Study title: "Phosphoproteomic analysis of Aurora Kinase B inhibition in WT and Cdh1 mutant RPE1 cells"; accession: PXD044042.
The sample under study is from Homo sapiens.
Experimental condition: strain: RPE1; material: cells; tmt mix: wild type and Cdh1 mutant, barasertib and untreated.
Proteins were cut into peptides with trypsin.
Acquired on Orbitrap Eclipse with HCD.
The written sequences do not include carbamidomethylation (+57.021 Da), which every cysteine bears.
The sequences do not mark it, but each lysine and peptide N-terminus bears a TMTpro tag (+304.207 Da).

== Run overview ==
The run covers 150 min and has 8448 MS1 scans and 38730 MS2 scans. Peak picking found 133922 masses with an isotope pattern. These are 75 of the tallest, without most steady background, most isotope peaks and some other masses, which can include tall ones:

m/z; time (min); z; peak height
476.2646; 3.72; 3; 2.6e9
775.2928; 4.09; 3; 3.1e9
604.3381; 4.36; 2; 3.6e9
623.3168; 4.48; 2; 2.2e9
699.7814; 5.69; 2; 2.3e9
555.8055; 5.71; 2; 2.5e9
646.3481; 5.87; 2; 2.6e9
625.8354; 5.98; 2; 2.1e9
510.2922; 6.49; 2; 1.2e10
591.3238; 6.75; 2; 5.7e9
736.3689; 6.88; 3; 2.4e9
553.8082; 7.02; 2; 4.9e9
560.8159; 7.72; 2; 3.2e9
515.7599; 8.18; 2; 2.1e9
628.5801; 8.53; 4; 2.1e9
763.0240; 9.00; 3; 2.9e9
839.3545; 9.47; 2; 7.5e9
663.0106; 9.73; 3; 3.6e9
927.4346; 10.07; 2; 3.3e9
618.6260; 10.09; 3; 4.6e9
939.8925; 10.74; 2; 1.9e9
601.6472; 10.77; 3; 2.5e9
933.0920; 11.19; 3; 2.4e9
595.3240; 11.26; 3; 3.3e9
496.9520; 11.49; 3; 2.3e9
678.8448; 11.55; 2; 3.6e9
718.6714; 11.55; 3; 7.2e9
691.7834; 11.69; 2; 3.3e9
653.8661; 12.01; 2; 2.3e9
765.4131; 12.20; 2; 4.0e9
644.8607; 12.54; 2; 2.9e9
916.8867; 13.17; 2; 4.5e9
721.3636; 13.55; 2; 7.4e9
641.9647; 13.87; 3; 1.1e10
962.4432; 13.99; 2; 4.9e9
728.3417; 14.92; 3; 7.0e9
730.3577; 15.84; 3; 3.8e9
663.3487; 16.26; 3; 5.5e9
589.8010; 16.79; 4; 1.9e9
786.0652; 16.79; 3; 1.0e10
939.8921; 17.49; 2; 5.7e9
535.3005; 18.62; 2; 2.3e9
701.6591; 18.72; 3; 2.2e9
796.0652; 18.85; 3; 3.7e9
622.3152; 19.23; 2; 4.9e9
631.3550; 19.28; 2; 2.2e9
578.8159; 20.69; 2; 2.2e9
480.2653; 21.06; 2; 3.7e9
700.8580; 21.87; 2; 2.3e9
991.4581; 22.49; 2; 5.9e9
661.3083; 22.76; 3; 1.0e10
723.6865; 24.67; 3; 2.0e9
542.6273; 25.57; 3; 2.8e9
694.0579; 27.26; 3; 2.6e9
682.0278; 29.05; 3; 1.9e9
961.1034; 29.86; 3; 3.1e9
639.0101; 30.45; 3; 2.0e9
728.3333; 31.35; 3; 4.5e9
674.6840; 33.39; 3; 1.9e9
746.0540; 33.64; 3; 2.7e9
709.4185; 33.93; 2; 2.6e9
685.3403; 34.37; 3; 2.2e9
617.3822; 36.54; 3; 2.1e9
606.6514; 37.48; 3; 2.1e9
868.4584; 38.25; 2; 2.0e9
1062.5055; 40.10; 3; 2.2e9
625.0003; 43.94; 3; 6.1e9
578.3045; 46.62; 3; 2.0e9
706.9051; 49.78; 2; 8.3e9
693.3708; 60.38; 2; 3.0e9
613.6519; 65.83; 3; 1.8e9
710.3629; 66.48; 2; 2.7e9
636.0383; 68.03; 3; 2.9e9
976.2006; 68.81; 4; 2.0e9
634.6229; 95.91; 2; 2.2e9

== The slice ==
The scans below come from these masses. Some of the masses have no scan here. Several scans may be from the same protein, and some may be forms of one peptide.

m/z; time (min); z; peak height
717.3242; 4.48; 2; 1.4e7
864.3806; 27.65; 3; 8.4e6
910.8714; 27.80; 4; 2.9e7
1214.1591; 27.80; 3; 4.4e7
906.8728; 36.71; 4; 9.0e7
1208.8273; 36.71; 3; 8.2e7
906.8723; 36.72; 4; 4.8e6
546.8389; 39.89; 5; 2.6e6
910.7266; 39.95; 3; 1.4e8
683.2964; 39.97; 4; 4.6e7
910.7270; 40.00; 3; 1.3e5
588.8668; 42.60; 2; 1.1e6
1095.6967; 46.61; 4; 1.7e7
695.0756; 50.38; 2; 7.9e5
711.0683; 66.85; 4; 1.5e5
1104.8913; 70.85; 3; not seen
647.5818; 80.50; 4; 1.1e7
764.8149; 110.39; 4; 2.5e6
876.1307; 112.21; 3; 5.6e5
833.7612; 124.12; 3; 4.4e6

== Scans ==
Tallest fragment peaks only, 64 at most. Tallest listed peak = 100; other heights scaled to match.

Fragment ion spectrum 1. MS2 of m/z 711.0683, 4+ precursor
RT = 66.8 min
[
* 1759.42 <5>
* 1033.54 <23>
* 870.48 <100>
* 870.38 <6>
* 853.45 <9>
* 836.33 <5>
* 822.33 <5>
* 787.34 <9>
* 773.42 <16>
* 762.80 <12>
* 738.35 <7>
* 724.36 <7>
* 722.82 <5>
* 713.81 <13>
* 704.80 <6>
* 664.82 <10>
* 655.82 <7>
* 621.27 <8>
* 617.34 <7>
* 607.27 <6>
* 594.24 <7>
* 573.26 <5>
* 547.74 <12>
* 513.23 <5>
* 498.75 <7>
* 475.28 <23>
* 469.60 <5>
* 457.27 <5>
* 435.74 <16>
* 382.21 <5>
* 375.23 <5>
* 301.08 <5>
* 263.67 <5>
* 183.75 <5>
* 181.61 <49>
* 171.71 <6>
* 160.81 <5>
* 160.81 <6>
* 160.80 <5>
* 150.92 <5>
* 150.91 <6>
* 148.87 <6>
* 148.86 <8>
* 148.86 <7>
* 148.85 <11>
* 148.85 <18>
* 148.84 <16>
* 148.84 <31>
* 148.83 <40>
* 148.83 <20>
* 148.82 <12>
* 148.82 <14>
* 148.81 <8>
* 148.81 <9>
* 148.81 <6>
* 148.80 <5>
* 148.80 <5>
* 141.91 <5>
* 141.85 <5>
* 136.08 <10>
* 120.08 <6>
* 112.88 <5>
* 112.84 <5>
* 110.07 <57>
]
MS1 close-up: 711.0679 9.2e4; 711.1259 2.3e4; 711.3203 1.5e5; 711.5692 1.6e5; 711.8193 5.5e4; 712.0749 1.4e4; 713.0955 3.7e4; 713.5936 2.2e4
Peak assignments: 375.23 (y3) | 617.34 (y5) | 773.42 (y7) | 870.48 (y8) | 435.74 (y8^2) | 1033.54 (y9) | 573.26 (b2) | 762.80 (b10^2) | 836.33 (b11^2) | 853.45 (y8-NH3) | 475.28 (b2-H3PO4) | 870.38 (b5-H3PO4) | 547.74 (b7-H3PO4^2) | 621.27 (b8-H3PO4^2) | 713.81 (b10-H3PO4^2) | 787.34 (b11-H3PO4^2) | 382.21 (internal PGVQ) | 110.07 (imm(H)) | 120.08 (imm(F)) | 136.08 (imm(Y))
Ranking: {"TS[+79.9663]PMS[+79.9663]HSFANFHYPGVQNLSR": "tentative", "TS[+79.9663]PMSHS[+79.9663]FANFHYPGVQNLSR": "doubtful", "T[+79.9663]SPMS[+79.9663]HSFANFHYPGVQNLSR": "doubtful", "T[+79.9663]SPMSHS[+79.9663]FANFHYPGVQNLSR": "doubtful"}
The site of the modification is ambiguous.
Protein: WD repeat-containing protein 47 (WDR47, O94967)

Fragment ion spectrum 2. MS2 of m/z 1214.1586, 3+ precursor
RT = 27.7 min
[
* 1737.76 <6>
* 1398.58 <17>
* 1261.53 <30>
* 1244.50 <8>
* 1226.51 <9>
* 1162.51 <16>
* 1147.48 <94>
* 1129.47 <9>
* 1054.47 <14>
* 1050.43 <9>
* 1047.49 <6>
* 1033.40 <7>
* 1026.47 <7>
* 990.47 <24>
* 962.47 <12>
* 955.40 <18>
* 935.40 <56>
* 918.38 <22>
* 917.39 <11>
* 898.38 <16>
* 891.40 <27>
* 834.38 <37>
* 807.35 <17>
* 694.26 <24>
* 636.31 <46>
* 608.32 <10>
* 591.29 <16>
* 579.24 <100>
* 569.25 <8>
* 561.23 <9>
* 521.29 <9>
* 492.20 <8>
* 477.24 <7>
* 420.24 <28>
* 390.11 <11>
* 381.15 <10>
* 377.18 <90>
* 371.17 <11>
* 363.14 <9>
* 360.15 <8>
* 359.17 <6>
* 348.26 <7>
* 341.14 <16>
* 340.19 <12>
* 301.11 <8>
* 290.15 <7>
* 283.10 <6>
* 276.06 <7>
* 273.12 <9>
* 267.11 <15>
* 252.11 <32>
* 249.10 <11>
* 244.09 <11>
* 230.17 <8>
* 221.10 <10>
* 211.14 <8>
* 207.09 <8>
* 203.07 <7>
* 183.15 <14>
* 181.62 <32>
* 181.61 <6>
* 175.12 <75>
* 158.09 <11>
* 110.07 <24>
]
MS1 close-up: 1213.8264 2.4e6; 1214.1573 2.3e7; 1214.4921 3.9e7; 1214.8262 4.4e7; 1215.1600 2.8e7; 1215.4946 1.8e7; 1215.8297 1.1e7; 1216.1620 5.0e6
Peak assignments: 175.12 (y1) | 290.15 (y2) | 377.18 (y3) | 492.20 (y4) | 579.24 (y5) | 694.26 (y6) | 807.35 (y7) | 935.40 (y8) | 1050.43 (y9) | 1147.48 (y10) | 1261.53 (y11) | 1398.58 (y12) | 1737.76 (y15) | 420.24 (b1) | 521.29 (b2) | 636.31 (b3) | 898.38 (b5) | 955.40 (b6) | 1054.47 (b7) | 1226.51 (b9) | 158.09 (y1-NH3) | 273.12 (y2-NH3) | 359.17 (y3-H2O) | 360.15 (y3-NH3) | 561.23 (y5-H2O) | 917.39 (y8-H2O) | 918.38 (y8-NH3) | 1033.40 (y9-NH3) | 1129.47 (y10-H2O) | 1244.50 (y11-NH3) | 834.38 (b5-CH4SO) | 891.40 (b6-CH4SO) | 990.47 (b7-CH4SO) | 1047.49 (b8-CH4SO) | 1162.51 (b9-CH4SO) | 608.32 (a3) | 1026.47 (a7) | 183.15 (internal PL-CO) | 203.07 (internal DS) | 211.14 (internal PL) | 244.09 (internal DQ) | 249.10 (internal EH-H2O) | 252.11 (internal HN) | 267.11 (internal EH) | 276.06 (internal CD) | 301.11 (internal GDQ) | 340.19 (internal PLE) | 341.14 (internal PDQ) | 363.14 (internal EHN-H2O) | 371.17 (internal CPL) | 381.15 (internal EHN) | 390.11 (internal CDN) | 477.24 (internal PLEH) | 569.25 (internal PDQLD) | 591.29 (internal PLEHN) | 110.07 (imm(H))
Ranking: {"DTDM[+15.9949]DGVGDQCDNCPLEHNPDQLDSDSDR": "confident"}
Protein: Thrombospondin-1 (THBS1, P07996)

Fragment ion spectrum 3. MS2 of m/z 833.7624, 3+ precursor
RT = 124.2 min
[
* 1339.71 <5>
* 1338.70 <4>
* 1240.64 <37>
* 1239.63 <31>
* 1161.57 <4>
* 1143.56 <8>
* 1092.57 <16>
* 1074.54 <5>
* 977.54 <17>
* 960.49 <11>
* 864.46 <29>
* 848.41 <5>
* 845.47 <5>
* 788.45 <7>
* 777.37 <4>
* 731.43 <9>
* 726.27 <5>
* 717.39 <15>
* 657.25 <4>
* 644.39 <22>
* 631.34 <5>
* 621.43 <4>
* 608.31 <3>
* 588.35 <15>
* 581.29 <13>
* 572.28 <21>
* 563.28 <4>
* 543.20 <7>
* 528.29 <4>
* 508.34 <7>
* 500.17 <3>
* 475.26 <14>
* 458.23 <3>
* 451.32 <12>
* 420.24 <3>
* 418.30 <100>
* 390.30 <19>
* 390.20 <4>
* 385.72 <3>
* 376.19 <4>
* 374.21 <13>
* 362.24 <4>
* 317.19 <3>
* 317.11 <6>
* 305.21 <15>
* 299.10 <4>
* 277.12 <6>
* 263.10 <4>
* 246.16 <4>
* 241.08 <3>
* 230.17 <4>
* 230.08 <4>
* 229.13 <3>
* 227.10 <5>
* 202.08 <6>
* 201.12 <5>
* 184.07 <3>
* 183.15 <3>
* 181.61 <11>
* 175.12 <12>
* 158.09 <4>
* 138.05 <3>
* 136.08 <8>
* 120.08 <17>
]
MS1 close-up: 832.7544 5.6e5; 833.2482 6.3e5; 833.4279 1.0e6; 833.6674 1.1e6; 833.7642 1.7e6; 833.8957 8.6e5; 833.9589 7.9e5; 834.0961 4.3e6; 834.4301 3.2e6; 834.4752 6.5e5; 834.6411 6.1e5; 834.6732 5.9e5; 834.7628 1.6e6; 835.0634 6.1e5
Peak assignments: 175.12 (y1) | 246.16 (y2) | 317.19 (y3) | 374.21 (y4) | 475.26 (y5) | 588.35 (y6) | 717.39 (y7) | 864.46 (y8) | 977.54 (y9) | 1092.57 (y10) | 1239.63 (y11) | 1338.70 (y12) | 418.30 (b1) | 644.39 (b3) | 731.43 (b4) | 788.45 (b5) | 845.47 (b6) | 960.49 (b7) | 1074.54 (b8) | 1161.57 (b9) | 158.09 (y1-NH3) | 229.13 (y2-NH3) | 458.23 (y5-NH3) | 1143.56 (b9-H2O) | 390.30 (a1) | 184.07 (internal NS-H2O) | 202.08 (internal NS) | 227.10 (internal PE) | 230.08 (internal DN) | 263.10 (internal FD) | 277.12 (internal FE) | 299.10 (internal DNS-H2O) | 317.11 (internal DNS) | 376.19 (internal FDI) | 390.20 (internal IFE) | 543.20 (internal PESGGD) | 120.08 (imm(F)) | 305.21 (whole tag) | 1240.64 (y11 M+1) | 1339.71 (y12 M+1)
Ranking: {"IPESGGDNSVFDIFELTGAAR": "confident"}
Protein: Thrombospondin-1 (THBS1, P07996)

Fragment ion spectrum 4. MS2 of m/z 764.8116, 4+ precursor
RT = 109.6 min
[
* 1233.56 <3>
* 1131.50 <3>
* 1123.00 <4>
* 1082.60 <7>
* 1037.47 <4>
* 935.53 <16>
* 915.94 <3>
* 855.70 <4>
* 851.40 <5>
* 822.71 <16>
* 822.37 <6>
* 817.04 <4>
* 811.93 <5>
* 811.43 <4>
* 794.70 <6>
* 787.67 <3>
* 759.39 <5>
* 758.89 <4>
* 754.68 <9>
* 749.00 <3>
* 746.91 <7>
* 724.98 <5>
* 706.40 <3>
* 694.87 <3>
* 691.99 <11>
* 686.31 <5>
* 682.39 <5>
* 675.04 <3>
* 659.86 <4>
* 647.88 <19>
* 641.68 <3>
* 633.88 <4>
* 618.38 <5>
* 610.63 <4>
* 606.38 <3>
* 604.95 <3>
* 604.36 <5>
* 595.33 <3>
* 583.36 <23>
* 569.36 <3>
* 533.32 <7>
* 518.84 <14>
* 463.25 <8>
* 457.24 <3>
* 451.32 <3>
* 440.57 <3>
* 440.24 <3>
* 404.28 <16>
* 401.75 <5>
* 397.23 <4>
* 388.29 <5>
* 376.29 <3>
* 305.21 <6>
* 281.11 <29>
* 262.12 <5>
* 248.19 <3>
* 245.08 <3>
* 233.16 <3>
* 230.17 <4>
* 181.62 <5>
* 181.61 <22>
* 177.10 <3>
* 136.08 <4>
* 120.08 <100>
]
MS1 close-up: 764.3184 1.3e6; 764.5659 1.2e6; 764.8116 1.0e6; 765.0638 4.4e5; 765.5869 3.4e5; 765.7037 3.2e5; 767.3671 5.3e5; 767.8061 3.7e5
Peak assignments: nothing assigned
Ranking: none found

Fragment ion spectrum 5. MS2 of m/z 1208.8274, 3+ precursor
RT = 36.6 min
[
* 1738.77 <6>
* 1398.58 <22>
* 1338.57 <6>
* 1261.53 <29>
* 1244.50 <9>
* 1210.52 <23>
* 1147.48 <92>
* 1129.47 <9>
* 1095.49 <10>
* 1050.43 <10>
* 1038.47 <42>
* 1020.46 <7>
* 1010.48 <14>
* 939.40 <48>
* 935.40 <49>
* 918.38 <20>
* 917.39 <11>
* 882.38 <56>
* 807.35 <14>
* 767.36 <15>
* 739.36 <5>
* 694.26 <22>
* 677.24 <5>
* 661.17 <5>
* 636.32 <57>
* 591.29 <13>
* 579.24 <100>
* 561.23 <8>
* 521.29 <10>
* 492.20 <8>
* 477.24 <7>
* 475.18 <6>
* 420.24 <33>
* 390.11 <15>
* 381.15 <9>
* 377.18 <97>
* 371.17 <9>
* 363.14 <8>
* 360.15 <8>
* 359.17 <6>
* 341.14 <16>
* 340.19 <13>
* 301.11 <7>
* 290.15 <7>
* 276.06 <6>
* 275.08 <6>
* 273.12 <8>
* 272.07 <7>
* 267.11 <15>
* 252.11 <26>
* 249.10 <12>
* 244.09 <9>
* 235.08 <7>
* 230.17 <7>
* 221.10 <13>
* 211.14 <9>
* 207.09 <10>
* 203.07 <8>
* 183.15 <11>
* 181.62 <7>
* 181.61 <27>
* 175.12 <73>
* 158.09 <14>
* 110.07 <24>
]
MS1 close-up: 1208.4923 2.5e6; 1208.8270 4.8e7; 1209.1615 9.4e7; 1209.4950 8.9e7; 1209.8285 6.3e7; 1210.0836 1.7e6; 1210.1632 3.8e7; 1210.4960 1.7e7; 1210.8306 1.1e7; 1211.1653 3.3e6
Relative to scan 2, this peptide measures about 15.99 Da lighter. Shared peaks include that scan's y5, y6, y7, y8, y9, y10, y11 and y12. Moved by the same mass: that scan's b5 to 882.38, b6 to 939.40, b7 to 1038.47, b9 to 1210.52.
Peak assignments: 175.12 (y1) | 290.15 (y2) | 377.18 (y3) | 492.20 (y4) | 579.24 (y5) | 694.26 (y6) | 807.35 (y7) | 935.40 (y8) | 1050.43 (y9) | 1147.48 (y10) | 1261.53 (y11) | 1398.58 (y12) | 420.24 (b1) | 521.29 (b2) | 636.32 (b3) | 767.36 (b4) | 882.38 (b5) | 939.40 (b6) | 1038.47 (b7) | 1095.49 (b8) | 1210.52 (b9) | 1338.57 (b10) | 158.09 (y1-NH3) | 273.12 (y2-NH3) | 359.17 (y3-H2O) | 360.15 (y3-NH3) | 475.18 (y4-NH3) | 561.23 (y5-H2O) | 677.24 (y6-NH3) | 917.39 (y8-H2O) | 918.38 (y8-NH3) | 1129.47 (y10-H2O) | 1244.50 (y11-NH3) | 1020.46 (b7-H2O) | 739.36 (a4) | 1010.48 (a7) | 183.15 (internal PL-CO) | 203.07 (internal DS) | 211.14 (internal PL) | 244.09 (internal DQ) | 249.10 (internal EH-H2O) | 252.11 (internal HN) | 267.11 (internal EH) | 275.08 (internal NC) | 276.06 (internal CD) | 301.11 (internal GDQ) | 340.19 (internal PLE) | 341.14 (internal PDQ) | 363.14 (internal EHN-H2O) | 371.17 (internal CPL) | 381.15 (internal EHN) | 390.11 (internal CDN) | 477.24 (internal PLEH) | 591.29 (internal PLEHN) | 110.07 (imm(H))
Ranking: {"DTDMDGVGDQCDNCPLEHNPDQLDSDSDR": "confident"}
Protein: Thrombospondin-1 (THBS1, P07996)

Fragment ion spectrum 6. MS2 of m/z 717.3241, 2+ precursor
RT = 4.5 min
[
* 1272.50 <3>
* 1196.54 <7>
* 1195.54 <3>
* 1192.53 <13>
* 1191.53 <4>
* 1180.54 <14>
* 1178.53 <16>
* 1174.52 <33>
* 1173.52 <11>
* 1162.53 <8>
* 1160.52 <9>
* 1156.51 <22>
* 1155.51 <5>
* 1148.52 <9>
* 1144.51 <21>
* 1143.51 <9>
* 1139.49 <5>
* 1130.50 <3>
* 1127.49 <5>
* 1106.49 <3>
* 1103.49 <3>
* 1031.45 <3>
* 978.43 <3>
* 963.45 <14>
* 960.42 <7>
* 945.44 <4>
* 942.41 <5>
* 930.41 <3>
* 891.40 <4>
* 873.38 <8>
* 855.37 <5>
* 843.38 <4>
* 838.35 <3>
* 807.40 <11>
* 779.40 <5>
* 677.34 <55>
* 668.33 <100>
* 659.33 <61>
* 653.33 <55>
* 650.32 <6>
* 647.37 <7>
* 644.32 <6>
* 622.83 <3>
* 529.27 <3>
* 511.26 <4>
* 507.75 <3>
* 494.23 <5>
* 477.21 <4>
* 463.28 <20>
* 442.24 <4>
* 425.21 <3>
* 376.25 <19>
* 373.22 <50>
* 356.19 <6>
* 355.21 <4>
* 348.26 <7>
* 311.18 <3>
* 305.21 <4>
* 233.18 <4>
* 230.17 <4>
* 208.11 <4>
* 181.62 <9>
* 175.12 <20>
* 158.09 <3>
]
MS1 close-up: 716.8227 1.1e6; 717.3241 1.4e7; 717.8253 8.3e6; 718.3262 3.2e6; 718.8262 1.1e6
Peak assignments: 175.12 (y1) | 373.22 (y3) | 376.25 (b1) | 463.28 (b2) | 647.37 (b4) | 807.40 (b5) | 158.09 (y1-NH3) | 355.21 (y3-H2O) | 356.19 (y3-NH3) | 442.24 (y4-H3PO4) | 529.27 (y5-H3PO4) | 873.38 (y8-H3PO4) | 960.42 (y9-H3PO4) | 963.45 (b7-H3PO4) | 348.26 (a1) | 779.40 (a5) | 668.33 (precursor-H3PO4^2) | 305.21 (whole tag)
Ranking: {"ASPSCSS[+79.9663]PTR": "confident"}
Protein: NOP protein chaperone 1 (NOPCHAP1, Q8N5I9)

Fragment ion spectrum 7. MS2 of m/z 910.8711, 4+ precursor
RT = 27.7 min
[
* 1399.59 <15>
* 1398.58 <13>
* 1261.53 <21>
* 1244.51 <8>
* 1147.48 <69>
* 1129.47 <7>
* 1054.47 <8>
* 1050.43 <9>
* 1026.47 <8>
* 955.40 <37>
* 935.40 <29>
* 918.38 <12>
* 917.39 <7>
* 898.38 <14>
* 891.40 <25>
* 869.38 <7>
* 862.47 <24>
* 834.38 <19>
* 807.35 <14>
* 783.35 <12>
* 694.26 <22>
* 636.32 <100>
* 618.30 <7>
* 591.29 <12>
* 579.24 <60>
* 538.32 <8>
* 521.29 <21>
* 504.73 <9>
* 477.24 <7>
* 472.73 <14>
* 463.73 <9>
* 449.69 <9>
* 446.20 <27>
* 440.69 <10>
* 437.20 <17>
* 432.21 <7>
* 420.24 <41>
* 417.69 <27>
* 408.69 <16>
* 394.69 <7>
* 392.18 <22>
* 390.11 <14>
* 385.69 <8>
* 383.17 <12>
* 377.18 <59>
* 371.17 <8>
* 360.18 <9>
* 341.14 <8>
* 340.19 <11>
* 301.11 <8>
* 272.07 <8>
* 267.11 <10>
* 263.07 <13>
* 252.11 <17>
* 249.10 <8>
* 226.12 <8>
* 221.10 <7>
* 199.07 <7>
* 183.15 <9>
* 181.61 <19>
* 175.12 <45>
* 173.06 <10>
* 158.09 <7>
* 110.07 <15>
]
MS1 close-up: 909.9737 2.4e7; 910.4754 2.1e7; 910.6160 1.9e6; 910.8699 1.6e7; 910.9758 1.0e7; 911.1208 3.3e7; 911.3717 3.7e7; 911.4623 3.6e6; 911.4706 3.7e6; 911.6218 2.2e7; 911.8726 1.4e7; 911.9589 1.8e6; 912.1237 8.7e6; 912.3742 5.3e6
The same neutral mass as scan 2, at another charge and at about the same time. Recurring here: scan 2's y5, y6, y7, y8, y9, y10, y11 and y12.
Peak assignments: 175.12 (y1) | 377.18 (y3) | 579.24 (y5) | 694.26 (y6) | 807.35 (y7) | 935.40 (y8) | 1050.43 (y9) | 1147.48 (y10) | 1261.53 (y11) | 1398.58 (y12) | 869.38 (y15^2) | 420.24 (b1) | 521.29 (b2) | 636.32 (b3) | 783.35 (b4) | 898.38 (b5) | 955.40 (b6) | 1054.47 (b7) | 158.09 (y1-NH3) | 917.39 (y8-H2O) | 918.38 (y8-NH3) | 1129.47 (y10-H2O) | 1244.51 (y11-NH3) | 618.30 (b3-H2O) | 834.38 (b5-CH4SO) | 891.40 (b6-CH4SO) | 1026.47 (a7) | 173.06 (internal DG) | 249.10 (internal EH-H2O) | 252.11 (internal HN) | 263.07 (internal DM[+15.9949]) | 267.11 (internal EH) | 301.11 (internal GDQ) | 340.19 (internal PLE) | 341.14 (internal PDQ) | 371.17 (internal CPL) | 390.11 (internal CDN) | 477.24 (internal PLEH) | 591.29 (internal PLEHN) | 110.07 (imm(H)) | 1399.59 (y12 M+1)
Ranking: {"DTDM[+15.9949]DGVGDQCDNCPLEHNPDQLDSDSDR": "confident"}
Protein: Thrombospondin-1 (THBS1, P07996)

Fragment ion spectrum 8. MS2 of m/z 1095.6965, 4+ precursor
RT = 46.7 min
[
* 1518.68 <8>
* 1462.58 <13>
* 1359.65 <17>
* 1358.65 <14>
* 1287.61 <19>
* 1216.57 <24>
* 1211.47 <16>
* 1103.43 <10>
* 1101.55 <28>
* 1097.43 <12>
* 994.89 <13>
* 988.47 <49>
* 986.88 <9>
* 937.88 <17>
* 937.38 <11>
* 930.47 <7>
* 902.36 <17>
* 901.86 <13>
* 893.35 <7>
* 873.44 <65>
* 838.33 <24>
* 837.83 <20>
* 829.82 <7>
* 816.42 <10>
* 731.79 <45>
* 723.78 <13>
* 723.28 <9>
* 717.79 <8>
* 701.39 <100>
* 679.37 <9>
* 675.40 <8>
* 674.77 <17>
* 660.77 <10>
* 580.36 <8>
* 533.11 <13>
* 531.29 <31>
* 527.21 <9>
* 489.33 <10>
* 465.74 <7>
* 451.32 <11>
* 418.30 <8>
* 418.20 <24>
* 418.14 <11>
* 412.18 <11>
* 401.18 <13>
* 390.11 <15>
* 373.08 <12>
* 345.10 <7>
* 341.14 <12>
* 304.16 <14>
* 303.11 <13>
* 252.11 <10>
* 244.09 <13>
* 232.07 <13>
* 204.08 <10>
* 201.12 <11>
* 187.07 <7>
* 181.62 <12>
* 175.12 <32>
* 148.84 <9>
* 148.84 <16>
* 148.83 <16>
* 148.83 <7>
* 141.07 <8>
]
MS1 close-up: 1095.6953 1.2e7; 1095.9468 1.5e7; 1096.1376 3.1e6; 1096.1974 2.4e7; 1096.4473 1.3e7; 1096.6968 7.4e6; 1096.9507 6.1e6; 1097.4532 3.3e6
Peak assignments: 175.12 (y1) | 304.16 (y2) | 418.20 (y3) | 531.29 (y4) | 701.39 (y6) | 816.42 (y7) | 873.44 (y8) | 988.47 (y9) | 1101.55 (y10) | 1216.57 (y11) | 1287.61 (y12) | 1358.65 (y13) | 1518.68 (y14) | 1097.43 (b6) | 1211.47 (b7) | 674.77 (b8^2) | 1462.58 (b9) | 731.79 (b9^2) | 837.83 (b11^2) | 901.86 (b12^2) | 937.38 (b13^2) | 994.89 (b14^2) | 401.18 (y3-NH3) | 723.28 (b9-NH3^2) | 893.35 (b12-NH3^2) | 187.07 (internal AD) | 204.08 (internal AC-CO) | 232.07 (internal AC) | 244.09 (internal DQ) | 252.11 (internal NH) | 303.11 (internal ACA) | 341.14 (internal PDQ) | 345.10 (internal DGDG) | 373.08 (internal DN[-17.0265]C) | 412.18 (internal PDQA) | 418.14 (internal DACA) | 527.21 (internal PDQAD) | 723.78 (b9-NH3^2 M+1) | 838.33 (b11^2 M+1) | 902.36 (b12^2 M+1) | 937.88 (b13^2 M+1) | 1359.65 (y13 M+1)
Ranking: {"CDN[-17.0265]CPYNHNPDQADTDNNGEGDACAADIDGDGILNER": "leaning", "CDNCPYN[-17.0265]HNPDQADTDNNGEGDACAADIDGDGILNER": "doubtful"}
The site of the modification is ambiguous.
Protein: Thrombospondin-1 (THBS1, P07996), if the peptide is right

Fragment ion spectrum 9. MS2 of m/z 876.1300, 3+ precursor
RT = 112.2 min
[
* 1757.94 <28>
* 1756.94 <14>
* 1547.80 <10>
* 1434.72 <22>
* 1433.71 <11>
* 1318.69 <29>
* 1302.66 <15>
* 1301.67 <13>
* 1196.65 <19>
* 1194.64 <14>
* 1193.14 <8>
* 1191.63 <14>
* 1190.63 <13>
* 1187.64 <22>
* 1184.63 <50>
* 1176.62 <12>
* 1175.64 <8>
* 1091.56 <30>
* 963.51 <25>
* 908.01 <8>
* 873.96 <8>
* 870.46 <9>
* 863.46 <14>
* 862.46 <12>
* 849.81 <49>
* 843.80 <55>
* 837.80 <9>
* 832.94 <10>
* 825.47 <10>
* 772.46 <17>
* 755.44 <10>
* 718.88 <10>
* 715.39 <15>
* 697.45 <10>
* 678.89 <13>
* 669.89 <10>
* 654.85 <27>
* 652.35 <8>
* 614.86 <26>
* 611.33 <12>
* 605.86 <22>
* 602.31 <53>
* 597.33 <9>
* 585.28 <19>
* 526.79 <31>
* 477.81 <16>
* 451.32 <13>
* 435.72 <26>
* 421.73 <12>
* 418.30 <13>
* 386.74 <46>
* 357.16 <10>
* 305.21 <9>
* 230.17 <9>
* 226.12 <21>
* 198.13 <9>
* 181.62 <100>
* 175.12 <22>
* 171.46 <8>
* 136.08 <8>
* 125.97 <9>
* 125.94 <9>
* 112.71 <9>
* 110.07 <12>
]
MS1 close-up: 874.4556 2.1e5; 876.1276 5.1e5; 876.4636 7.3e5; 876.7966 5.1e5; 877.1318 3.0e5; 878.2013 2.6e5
Peak assignments: 175.12 (y1) | 602.31 (y5) | 715.39 (y6) | 862.46 (y7) | 963.51 (y8) | 1091.56 (y9) | 1190.63 (y10) | 1318.69 (y11) | 1433.71 (y12) | 1756.94 (y15) | 418.30 (b1) | 435.72 (b4^2) | 597.33 (b7^2) | 654.85 (b8^2) | 718.88 (b9^2) | 585.28 (y5-NH3) | 1301.67 (y11-NH3) | 772.46 (b4-H3PO4) | 386.74 (b4-H3PO4^2) | 1175.64 (b7-H2O) | 1176.62 (b7-NH3) | 605.86 (b8-H3PO4^2) | 669.89 (b9-H3PO4^2) | 873.96 (b12-H2O^2) | 870.46 (precursor-NH3^3) | 357.16 (internal PQM) | 305.21 (whole tag) | 1191.63 (y10 M+1) | 1302.66 (y11-NH3 M+1) | 1757.94 (y15 M+1)
Ranking: {"IERS[+79.9663]PLLDQVQTFLPQMAR": "confident"}
Protein: NOP protein chaperone 1 (NOPCHAP1, Q8N5I9)

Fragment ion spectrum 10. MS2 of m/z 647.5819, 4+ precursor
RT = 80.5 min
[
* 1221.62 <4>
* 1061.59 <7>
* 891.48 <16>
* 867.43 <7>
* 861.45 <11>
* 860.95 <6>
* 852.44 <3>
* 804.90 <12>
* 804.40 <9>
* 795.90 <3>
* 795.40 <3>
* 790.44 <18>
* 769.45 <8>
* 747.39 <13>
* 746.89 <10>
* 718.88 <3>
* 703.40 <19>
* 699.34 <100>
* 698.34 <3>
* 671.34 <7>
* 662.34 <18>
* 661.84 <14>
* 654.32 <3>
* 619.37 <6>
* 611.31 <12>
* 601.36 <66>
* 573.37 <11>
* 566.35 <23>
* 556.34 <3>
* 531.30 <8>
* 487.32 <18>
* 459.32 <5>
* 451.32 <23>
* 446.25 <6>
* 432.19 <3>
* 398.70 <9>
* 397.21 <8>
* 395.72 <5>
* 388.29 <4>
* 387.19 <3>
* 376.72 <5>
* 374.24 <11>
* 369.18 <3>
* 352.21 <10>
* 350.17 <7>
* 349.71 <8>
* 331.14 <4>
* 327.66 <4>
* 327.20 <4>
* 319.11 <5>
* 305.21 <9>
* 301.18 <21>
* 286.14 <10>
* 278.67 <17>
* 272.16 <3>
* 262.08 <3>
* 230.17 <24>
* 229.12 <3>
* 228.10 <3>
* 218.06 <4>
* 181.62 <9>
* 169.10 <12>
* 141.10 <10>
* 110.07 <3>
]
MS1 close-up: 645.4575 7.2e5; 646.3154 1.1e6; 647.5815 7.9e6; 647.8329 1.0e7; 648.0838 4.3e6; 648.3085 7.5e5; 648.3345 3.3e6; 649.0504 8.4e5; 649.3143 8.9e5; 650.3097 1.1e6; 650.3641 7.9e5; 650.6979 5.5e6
Peak assignments: 451.32 (y1) | 566.35 (y2) | 703.40 (y3) | 352.21 (y3^2) | 790.44 (y4) | 395.72 (y4^2) | 891.48 (y5) | 446.25 (y5^2) | 1061.59 (y7) | 531.30 (y7^2) | 1221.62 (y8) | 611.31 (y8^2) | 661.84 (y9^2) | 746.89 (y11^2) | 804.40 (y12^2) | 860.95 (y13^2) | 699.34 (b3) | 867.43 (b5) | 795.40 (y12-H2O^2) | 487.32 (b2-H3PO4) | 601.36 (b3-H3PO4) | 769.45 (b5-H3PO4) | 671.34 (a3) | 141.10 (internal PA-CO) | 169.10 (internal PA) | 218.06 (internal CG) | 229.12 (internal LD) | 262.08 (internal TC) | 272.16 (internal GLT) | 286.14 (internal LDG) | 319.11 (internal TCG) | 331.14 (internal CGL) | 387.19 (internal DGLT) | 397.21 (internal PALD) | 432.19 (internal GLTC) | 110.07 (imm(H)) | 305.21 (whole tag) | 662.34 (y9^2 M+1) | 747.39 (y11^2 M+1) | 795.90 (y12-H2O^2 M+1) | 804.90 (y12^2 M+1) | 861.45 (y13^2 M+1)
Ranking: {"S[+79.9663]LNPALDGLTCGLTSHDK": "confident"}
Protein: WD repeat-containing protein 47 (WDR47, O94967)

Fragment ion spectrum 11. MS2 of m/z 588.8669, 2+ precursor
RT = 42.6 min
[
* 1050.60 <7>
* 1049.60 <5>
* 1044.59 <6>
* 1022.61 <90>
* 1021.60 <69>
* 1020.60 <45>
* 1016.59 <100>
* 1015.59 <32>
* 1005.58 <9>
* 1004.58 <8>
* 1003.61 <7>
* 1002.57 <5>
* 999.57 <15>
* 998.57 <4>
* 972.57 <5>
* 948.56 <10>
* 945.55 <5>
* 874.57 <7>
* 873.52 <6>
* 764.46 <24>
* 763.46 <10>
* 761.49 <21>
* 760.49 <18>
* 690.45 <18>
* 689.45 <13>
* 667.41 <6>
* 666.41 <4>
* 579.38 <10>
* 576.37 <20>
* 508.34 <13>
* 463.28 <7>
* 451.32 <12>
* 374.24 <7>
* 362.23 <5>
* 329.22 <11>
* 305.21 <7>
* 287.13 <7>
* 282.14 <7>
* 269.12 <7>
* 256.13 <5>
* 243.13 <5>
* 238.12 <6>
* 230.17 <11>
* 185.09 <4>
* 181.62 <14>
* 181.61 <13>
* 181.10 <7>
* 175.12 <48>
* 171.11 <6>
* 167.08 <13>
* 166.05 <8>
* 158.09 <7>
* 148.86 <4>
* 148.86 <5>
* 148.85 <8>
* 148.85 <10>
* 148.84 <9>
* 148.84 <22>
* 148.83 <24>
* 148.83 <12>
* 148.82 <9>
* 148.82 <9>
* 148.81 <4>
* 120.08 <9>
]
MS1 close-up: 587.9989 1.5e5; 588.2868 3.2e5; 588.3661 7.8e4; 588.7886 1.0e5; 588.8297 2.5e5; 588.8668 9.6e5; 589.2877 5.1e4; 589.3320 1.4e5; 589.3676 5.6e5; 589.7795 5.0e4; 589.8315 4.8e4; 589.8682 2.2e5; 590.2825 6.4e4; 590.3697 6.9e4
Peak assignments: 175.12 (y1) | 362.23 (b1) | 463.28 (b2) | 576.37 (b3) | 689.45 (b4) | 760.49 (b5) | 158.09 (y1-NH3) | 287.13 (y2-NH3) | 305.21 (whole tag)
Ranking: {"GTLLALER": "fairly confident"}
Protein: Thrombospondin-1 (THBS1, P07996)

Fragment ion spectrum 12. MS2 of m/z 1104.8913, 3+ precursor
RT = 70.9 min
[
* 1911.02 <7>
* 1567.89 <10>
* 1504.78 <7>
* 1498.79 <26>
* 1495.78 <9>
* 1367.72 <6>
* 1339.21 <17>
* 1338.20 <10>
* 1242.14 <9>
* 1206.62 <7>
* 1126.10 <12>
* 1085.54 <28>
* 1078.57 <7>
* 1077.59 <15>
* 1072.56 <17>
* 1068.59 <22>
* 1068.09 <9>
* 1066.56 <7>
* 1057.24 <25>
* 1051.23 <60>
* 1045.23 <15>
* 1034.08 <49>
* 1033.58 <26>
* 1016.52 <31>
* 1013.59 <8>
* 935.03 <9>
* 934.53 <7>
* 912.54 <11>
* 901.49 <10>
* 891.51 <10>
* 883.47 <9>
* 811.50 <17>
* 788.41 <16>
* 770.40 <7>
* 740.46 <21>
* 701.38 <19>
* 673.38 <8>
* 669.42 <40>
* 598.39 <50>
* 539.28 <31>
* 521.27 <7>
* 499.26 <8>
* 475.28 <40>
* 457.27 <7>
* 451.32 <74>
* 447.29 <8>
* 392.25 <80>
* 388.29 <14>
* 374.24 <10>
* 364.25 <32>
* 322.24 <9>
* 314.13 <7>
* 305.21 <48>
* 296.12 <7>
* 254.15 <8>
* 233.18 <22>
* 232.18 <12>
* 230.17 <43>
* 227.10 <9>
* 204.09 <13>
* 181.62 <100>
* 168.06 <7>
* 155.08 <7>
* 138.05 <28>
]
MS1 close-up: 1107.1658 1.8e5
Peak assignments: nothing assigned
Ranking: none found

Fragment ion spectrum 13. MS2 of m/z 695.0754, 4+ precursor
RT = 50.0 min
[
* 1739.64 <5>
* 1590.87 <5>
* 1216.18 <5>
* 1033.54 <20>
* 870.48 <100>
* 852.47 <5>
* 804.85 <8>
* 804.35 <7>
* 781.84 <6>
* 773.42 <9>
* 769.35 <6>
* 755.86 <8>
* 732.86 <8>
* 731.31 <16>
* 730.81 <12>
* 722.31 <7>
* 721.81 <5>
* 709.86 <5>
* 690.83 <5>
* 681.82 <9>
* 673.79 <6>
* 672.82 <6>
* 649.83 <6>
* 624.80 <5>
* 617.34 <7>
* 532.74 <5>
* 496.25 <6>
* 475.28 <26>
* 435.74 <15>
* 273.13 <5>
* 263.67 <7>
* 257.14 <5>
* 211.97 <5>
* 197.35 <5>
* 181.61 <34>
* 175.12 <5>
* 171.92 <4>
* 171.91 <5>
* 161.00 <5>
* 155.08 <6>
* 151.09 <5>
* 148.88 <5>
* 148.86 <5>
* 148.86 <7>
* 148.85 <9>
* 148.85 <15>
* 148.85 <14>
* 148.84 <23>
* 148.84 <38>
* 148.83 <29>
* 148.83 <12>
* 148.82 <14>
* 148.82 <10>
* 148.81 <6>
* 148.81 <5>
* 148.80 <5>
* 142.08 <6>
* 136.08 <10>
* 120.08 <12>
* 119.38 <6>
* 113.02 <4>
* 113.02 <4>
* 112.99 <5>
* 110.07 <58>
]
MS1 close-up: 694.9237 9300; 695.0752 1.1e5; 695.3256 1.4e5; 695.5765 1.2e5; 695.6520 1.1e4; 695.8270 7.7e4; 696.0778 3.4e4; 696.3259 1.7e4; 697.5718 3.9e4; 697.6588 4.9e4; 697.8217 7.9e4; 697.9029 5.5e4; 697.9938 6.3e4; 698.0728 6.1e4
Peak assignments: 175.12 (y1) | 617.34 (y5) | 773.42 (y7) | 870.48 (y8) | 435.74 (y8^2) | 1033.54 (y9) | 673.79 (b9^2) | 730.81 (b10^2) | 804.35 (b11^2) | 852.47 (y8-H2O) | 475.28 (b2-H3PO4) | 624.80 (b9-H3PO4^2) | 681.82 (b10-H3PO4^2) | 721.81 (b10-H2O^2) | 155.08 (internal PG) | 496.25 (internal PGVQN) | 110.07 (imm(H)) | 120.08 (imm(F)) | 136.08 (imm(Y)) | 722.31 (b10-H2O^2 M+1) | 731.31 (b10^2 M+1) | 804.85 (b11^2 M+1)
Ranking: {"TS[+79.9663]PM[+15.9949]SHSFANFHYPGVQNLSR": "tentative", "T[+79.9663]SPM[+15.9949]SHSFANFHYPGVQNLSR": "doubtful", "TSPM[+15.9949]S[+79.9663]HSFANFHYPGVQNLSR": "doubtful", "TSPM[+15.9949]SHS[+79.9663]FANFHYPGVQNLSR": "doubtful"}
The site of the modification is ambiguous.
Protein: WD repeat-containing protein 47 (WDR47, O94967)

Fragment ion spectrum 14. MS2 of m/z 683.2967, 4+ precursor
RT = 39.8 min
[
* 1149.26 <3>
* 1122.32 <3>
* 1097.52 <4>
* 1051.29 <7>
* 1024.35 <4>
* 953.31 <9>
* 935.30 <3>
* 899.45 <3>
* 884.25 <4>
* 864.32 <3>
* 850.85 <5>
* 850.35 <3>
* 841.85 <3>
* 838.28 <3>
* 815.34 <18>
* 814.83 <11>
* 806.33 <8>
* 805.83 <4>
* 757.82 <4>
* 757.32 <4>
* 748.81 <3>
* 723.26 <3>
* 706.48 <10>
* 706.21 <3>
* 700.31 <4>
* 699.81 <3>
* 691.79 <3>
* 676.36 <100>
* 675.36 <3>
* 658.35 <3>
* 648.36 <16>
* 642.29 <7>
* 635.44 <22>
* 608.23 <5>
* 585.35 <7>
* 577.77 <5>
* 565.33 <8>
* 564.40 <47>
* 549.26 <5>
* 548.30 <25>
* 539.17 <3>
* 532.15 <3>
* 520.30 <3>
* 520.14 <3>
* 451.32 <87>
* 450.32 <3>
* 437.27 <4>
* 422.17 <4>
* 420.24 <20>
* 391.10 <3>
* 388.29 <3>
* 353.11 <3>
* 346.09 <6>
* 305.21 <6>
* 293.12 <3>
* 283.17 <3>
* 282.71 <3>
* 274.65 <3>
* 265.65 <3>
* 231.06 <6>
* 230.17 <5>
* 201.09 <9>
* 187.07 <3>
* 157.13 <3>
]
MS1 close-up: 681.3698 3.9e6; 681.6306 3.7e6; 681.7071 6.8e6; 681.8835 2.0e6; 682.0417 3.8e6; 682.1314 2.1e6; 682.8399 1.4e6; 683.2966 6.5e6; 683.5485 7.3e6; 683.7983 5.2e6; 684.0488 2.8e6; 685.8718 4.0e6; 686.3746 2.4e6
Peak assignments: 451.32 (y1) | 564.40 (y2) | 282.71 (y2^2) | 635.44 (y3) | 706.48 (y4) | 420.24 (b1) | 548.30 (b2) | 676.36 (b3) | 658.35 (b3-H2O) | 899.45 (b6-H3PO4) | 520.30 (a2) | 648.36 (a3) | 187.07 (internal EG) | 201.09 (internal AE) | 231.06 (internal DD) | 346.09 (internal DDD) | 305.21 (whole tag)
Ranking: {"DQQPS[+79.9663]GS[+79.9663]EGEDDDAEAALK": "fairly confident"}
Protein: THUMP domain-containing protein 1 (THUMPD1, Q9NXG2)

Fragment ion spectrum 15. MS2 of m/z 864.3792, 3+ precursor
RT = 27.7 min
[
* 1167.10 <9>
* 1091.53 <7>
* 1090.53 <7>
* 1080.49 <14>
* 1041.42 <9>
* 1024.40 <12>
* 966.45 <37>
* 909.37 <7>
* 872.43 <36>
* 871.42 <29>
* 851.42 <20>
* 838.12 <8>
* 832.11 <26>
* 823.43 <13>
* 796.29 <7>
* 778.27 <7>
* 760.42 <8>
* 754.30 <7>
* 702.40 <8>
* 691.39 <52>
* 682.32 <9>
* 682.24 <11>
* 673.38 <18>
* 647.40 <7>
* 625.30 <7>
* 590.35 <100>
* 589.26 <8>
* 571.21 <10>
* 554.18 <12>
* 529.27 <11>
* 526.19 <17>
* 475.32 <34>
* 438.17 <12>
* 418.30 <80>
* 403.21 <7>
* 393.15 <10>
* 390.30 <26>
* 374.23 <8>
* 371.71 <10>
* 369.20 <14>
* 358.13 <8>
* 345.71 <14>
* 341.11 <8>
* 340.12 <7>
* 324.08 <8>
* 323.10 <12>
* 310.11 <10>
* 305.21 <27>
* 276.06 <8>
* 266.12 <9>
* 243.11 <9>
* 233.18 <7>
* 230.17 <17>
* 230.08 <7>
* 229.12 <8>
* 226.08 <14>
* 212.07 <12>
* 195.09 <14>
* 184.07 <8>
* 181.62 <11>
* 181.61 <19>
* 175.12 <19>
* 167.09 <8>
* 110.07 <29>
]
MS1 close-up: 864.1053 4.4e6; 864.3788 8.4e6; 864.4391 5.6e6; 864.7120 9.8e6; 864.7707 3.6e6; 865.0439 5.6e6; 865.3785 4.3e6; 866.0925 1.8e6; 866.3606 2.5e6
Peak assignments: 625.30 (y5) | 682.32 (y6) | 1041.42 (y9) | 418.30 (b1) | 475.32 (b2) | 590.35 (b3) | 691.39 (b4) | 851.42 (b5) | 966.45 (b6) | 1080.49 (b7) | 229.12 (y2-NH3) | 909.37 (y8-NH3) | 1024.40 (y9-NH3) | 673.38 (b4-H2O) | 390.30 (a1) | 823.43 (a5) | 167.09 (internal GH-CO) | 195.09 (internal GH) | 230.08 (internal DN) | 243.11 (internal NQ) | 266.12 (internal HQ) | 276.06 (internal CD) | 310.11 (internal DGH) | 358.13 (internal NQD) | 438.17 (internal DGHQ) | 110.07 (imm(H)) | 305.21 (whole tag)
Ranking: {"IGDTCDNNQDIDEDGHQNNL": "confident"}
Protein: Thrombospondin-1 (THBS1, P07996)

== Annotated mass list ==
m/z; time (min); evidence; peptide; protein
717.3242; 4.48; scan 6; ASPSCSS[+79.9663]PTR; NOPCHAP1
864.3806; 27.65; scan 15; IGDTCDNNQDIDEDGHQNNL; THBS1
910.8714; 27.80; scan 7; DTDM[+15.9949]DGVGDQCDNCPLEHNPDQLDSDSDR; THBS1
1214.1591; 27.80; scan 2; DTDM[+15.9949]DGVGDQCDNCPLEHNPDQLDSDSDR; THBS1
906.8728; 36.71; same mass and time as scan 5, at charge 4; DTDMDGVGDQCDNCPLEHNPDQLDSDSDR; THBS1
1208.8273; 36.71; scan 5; DTDMDGVGDQCDNCPLEHNPDQLDSDSDR; THBS1
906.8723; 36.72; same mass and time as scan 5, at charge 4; DTDMDGVGDQCDNCPLEHNPDQLDSDSDR; THBS1
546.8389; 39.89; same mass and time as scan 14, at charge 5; DQQPS[+79.9663]GS[+79.9663]EGEDDDAEAALK; THUMPD1
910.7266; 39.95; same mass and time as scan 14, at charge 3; DQQPS[+79.9663]GS[+79.9663]EGEDDDAEAALK; THUMPD1
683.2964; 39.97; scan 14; DQQPS[+79.9663]GS[+79.9663]EGEDDDAEAALK; THUMPD1
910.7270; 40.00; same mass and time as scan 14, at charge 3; DQQPS[+79.9663]GS[+79.9663]EGEDDDAEAALK; THUMPD1
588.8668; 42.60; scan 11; GTLLALER; THBS1
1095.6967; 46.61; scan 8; CDN[-17.0265]CPYNHNPDQADTDNNGEGDACAADIDGDGILNER (uncertain); THBS1, if the peptide is right
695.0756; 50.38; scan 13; TS[+79.9663]PM[+15.9949]SHSFANFHYPGVQNLSR (site uncertain); WDR47
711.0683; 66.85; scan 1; TS[+79.9663]PMS[+79.9663]HSFANFHYPGVQNLSR (site uncertain); WDR47
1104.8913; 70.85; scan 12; unlabelled; -
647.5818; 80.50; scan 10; S[+79.9663]LNPALDGLTCGLTSHDK; WDR47
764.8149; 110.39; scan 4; unlabelled; -
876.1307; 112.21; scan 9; IERS[+79.9663]PLLDQVQTFLPQMAR; NOPCHAP1
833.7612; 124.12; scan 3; IPESGGDNSVFDIFELTGAAR; THBS1

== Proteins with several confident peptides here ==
- Scans 1, 10 and 13: 2 peptides of WD repeat-containing protein 47 (WDR47, O94967). These scans cover residues 312-329 and 338-358 of its 919 residues.
- Scans 2, 3, 5, 7, 11 and 15: 4 peptides of Thrombospondin-1 (THBS1, P07996). These scans cover residues 21-41, 102-109 and 823-871 of its 1170 residues. Scan 8 may belong here too.
- Scans 6 and 9: 2 peptides of NOP protein chaperone 1 (NOPCHAP1, Q8N5I9). These scans cover residues 9-18 and 63-81 of its 185 residues.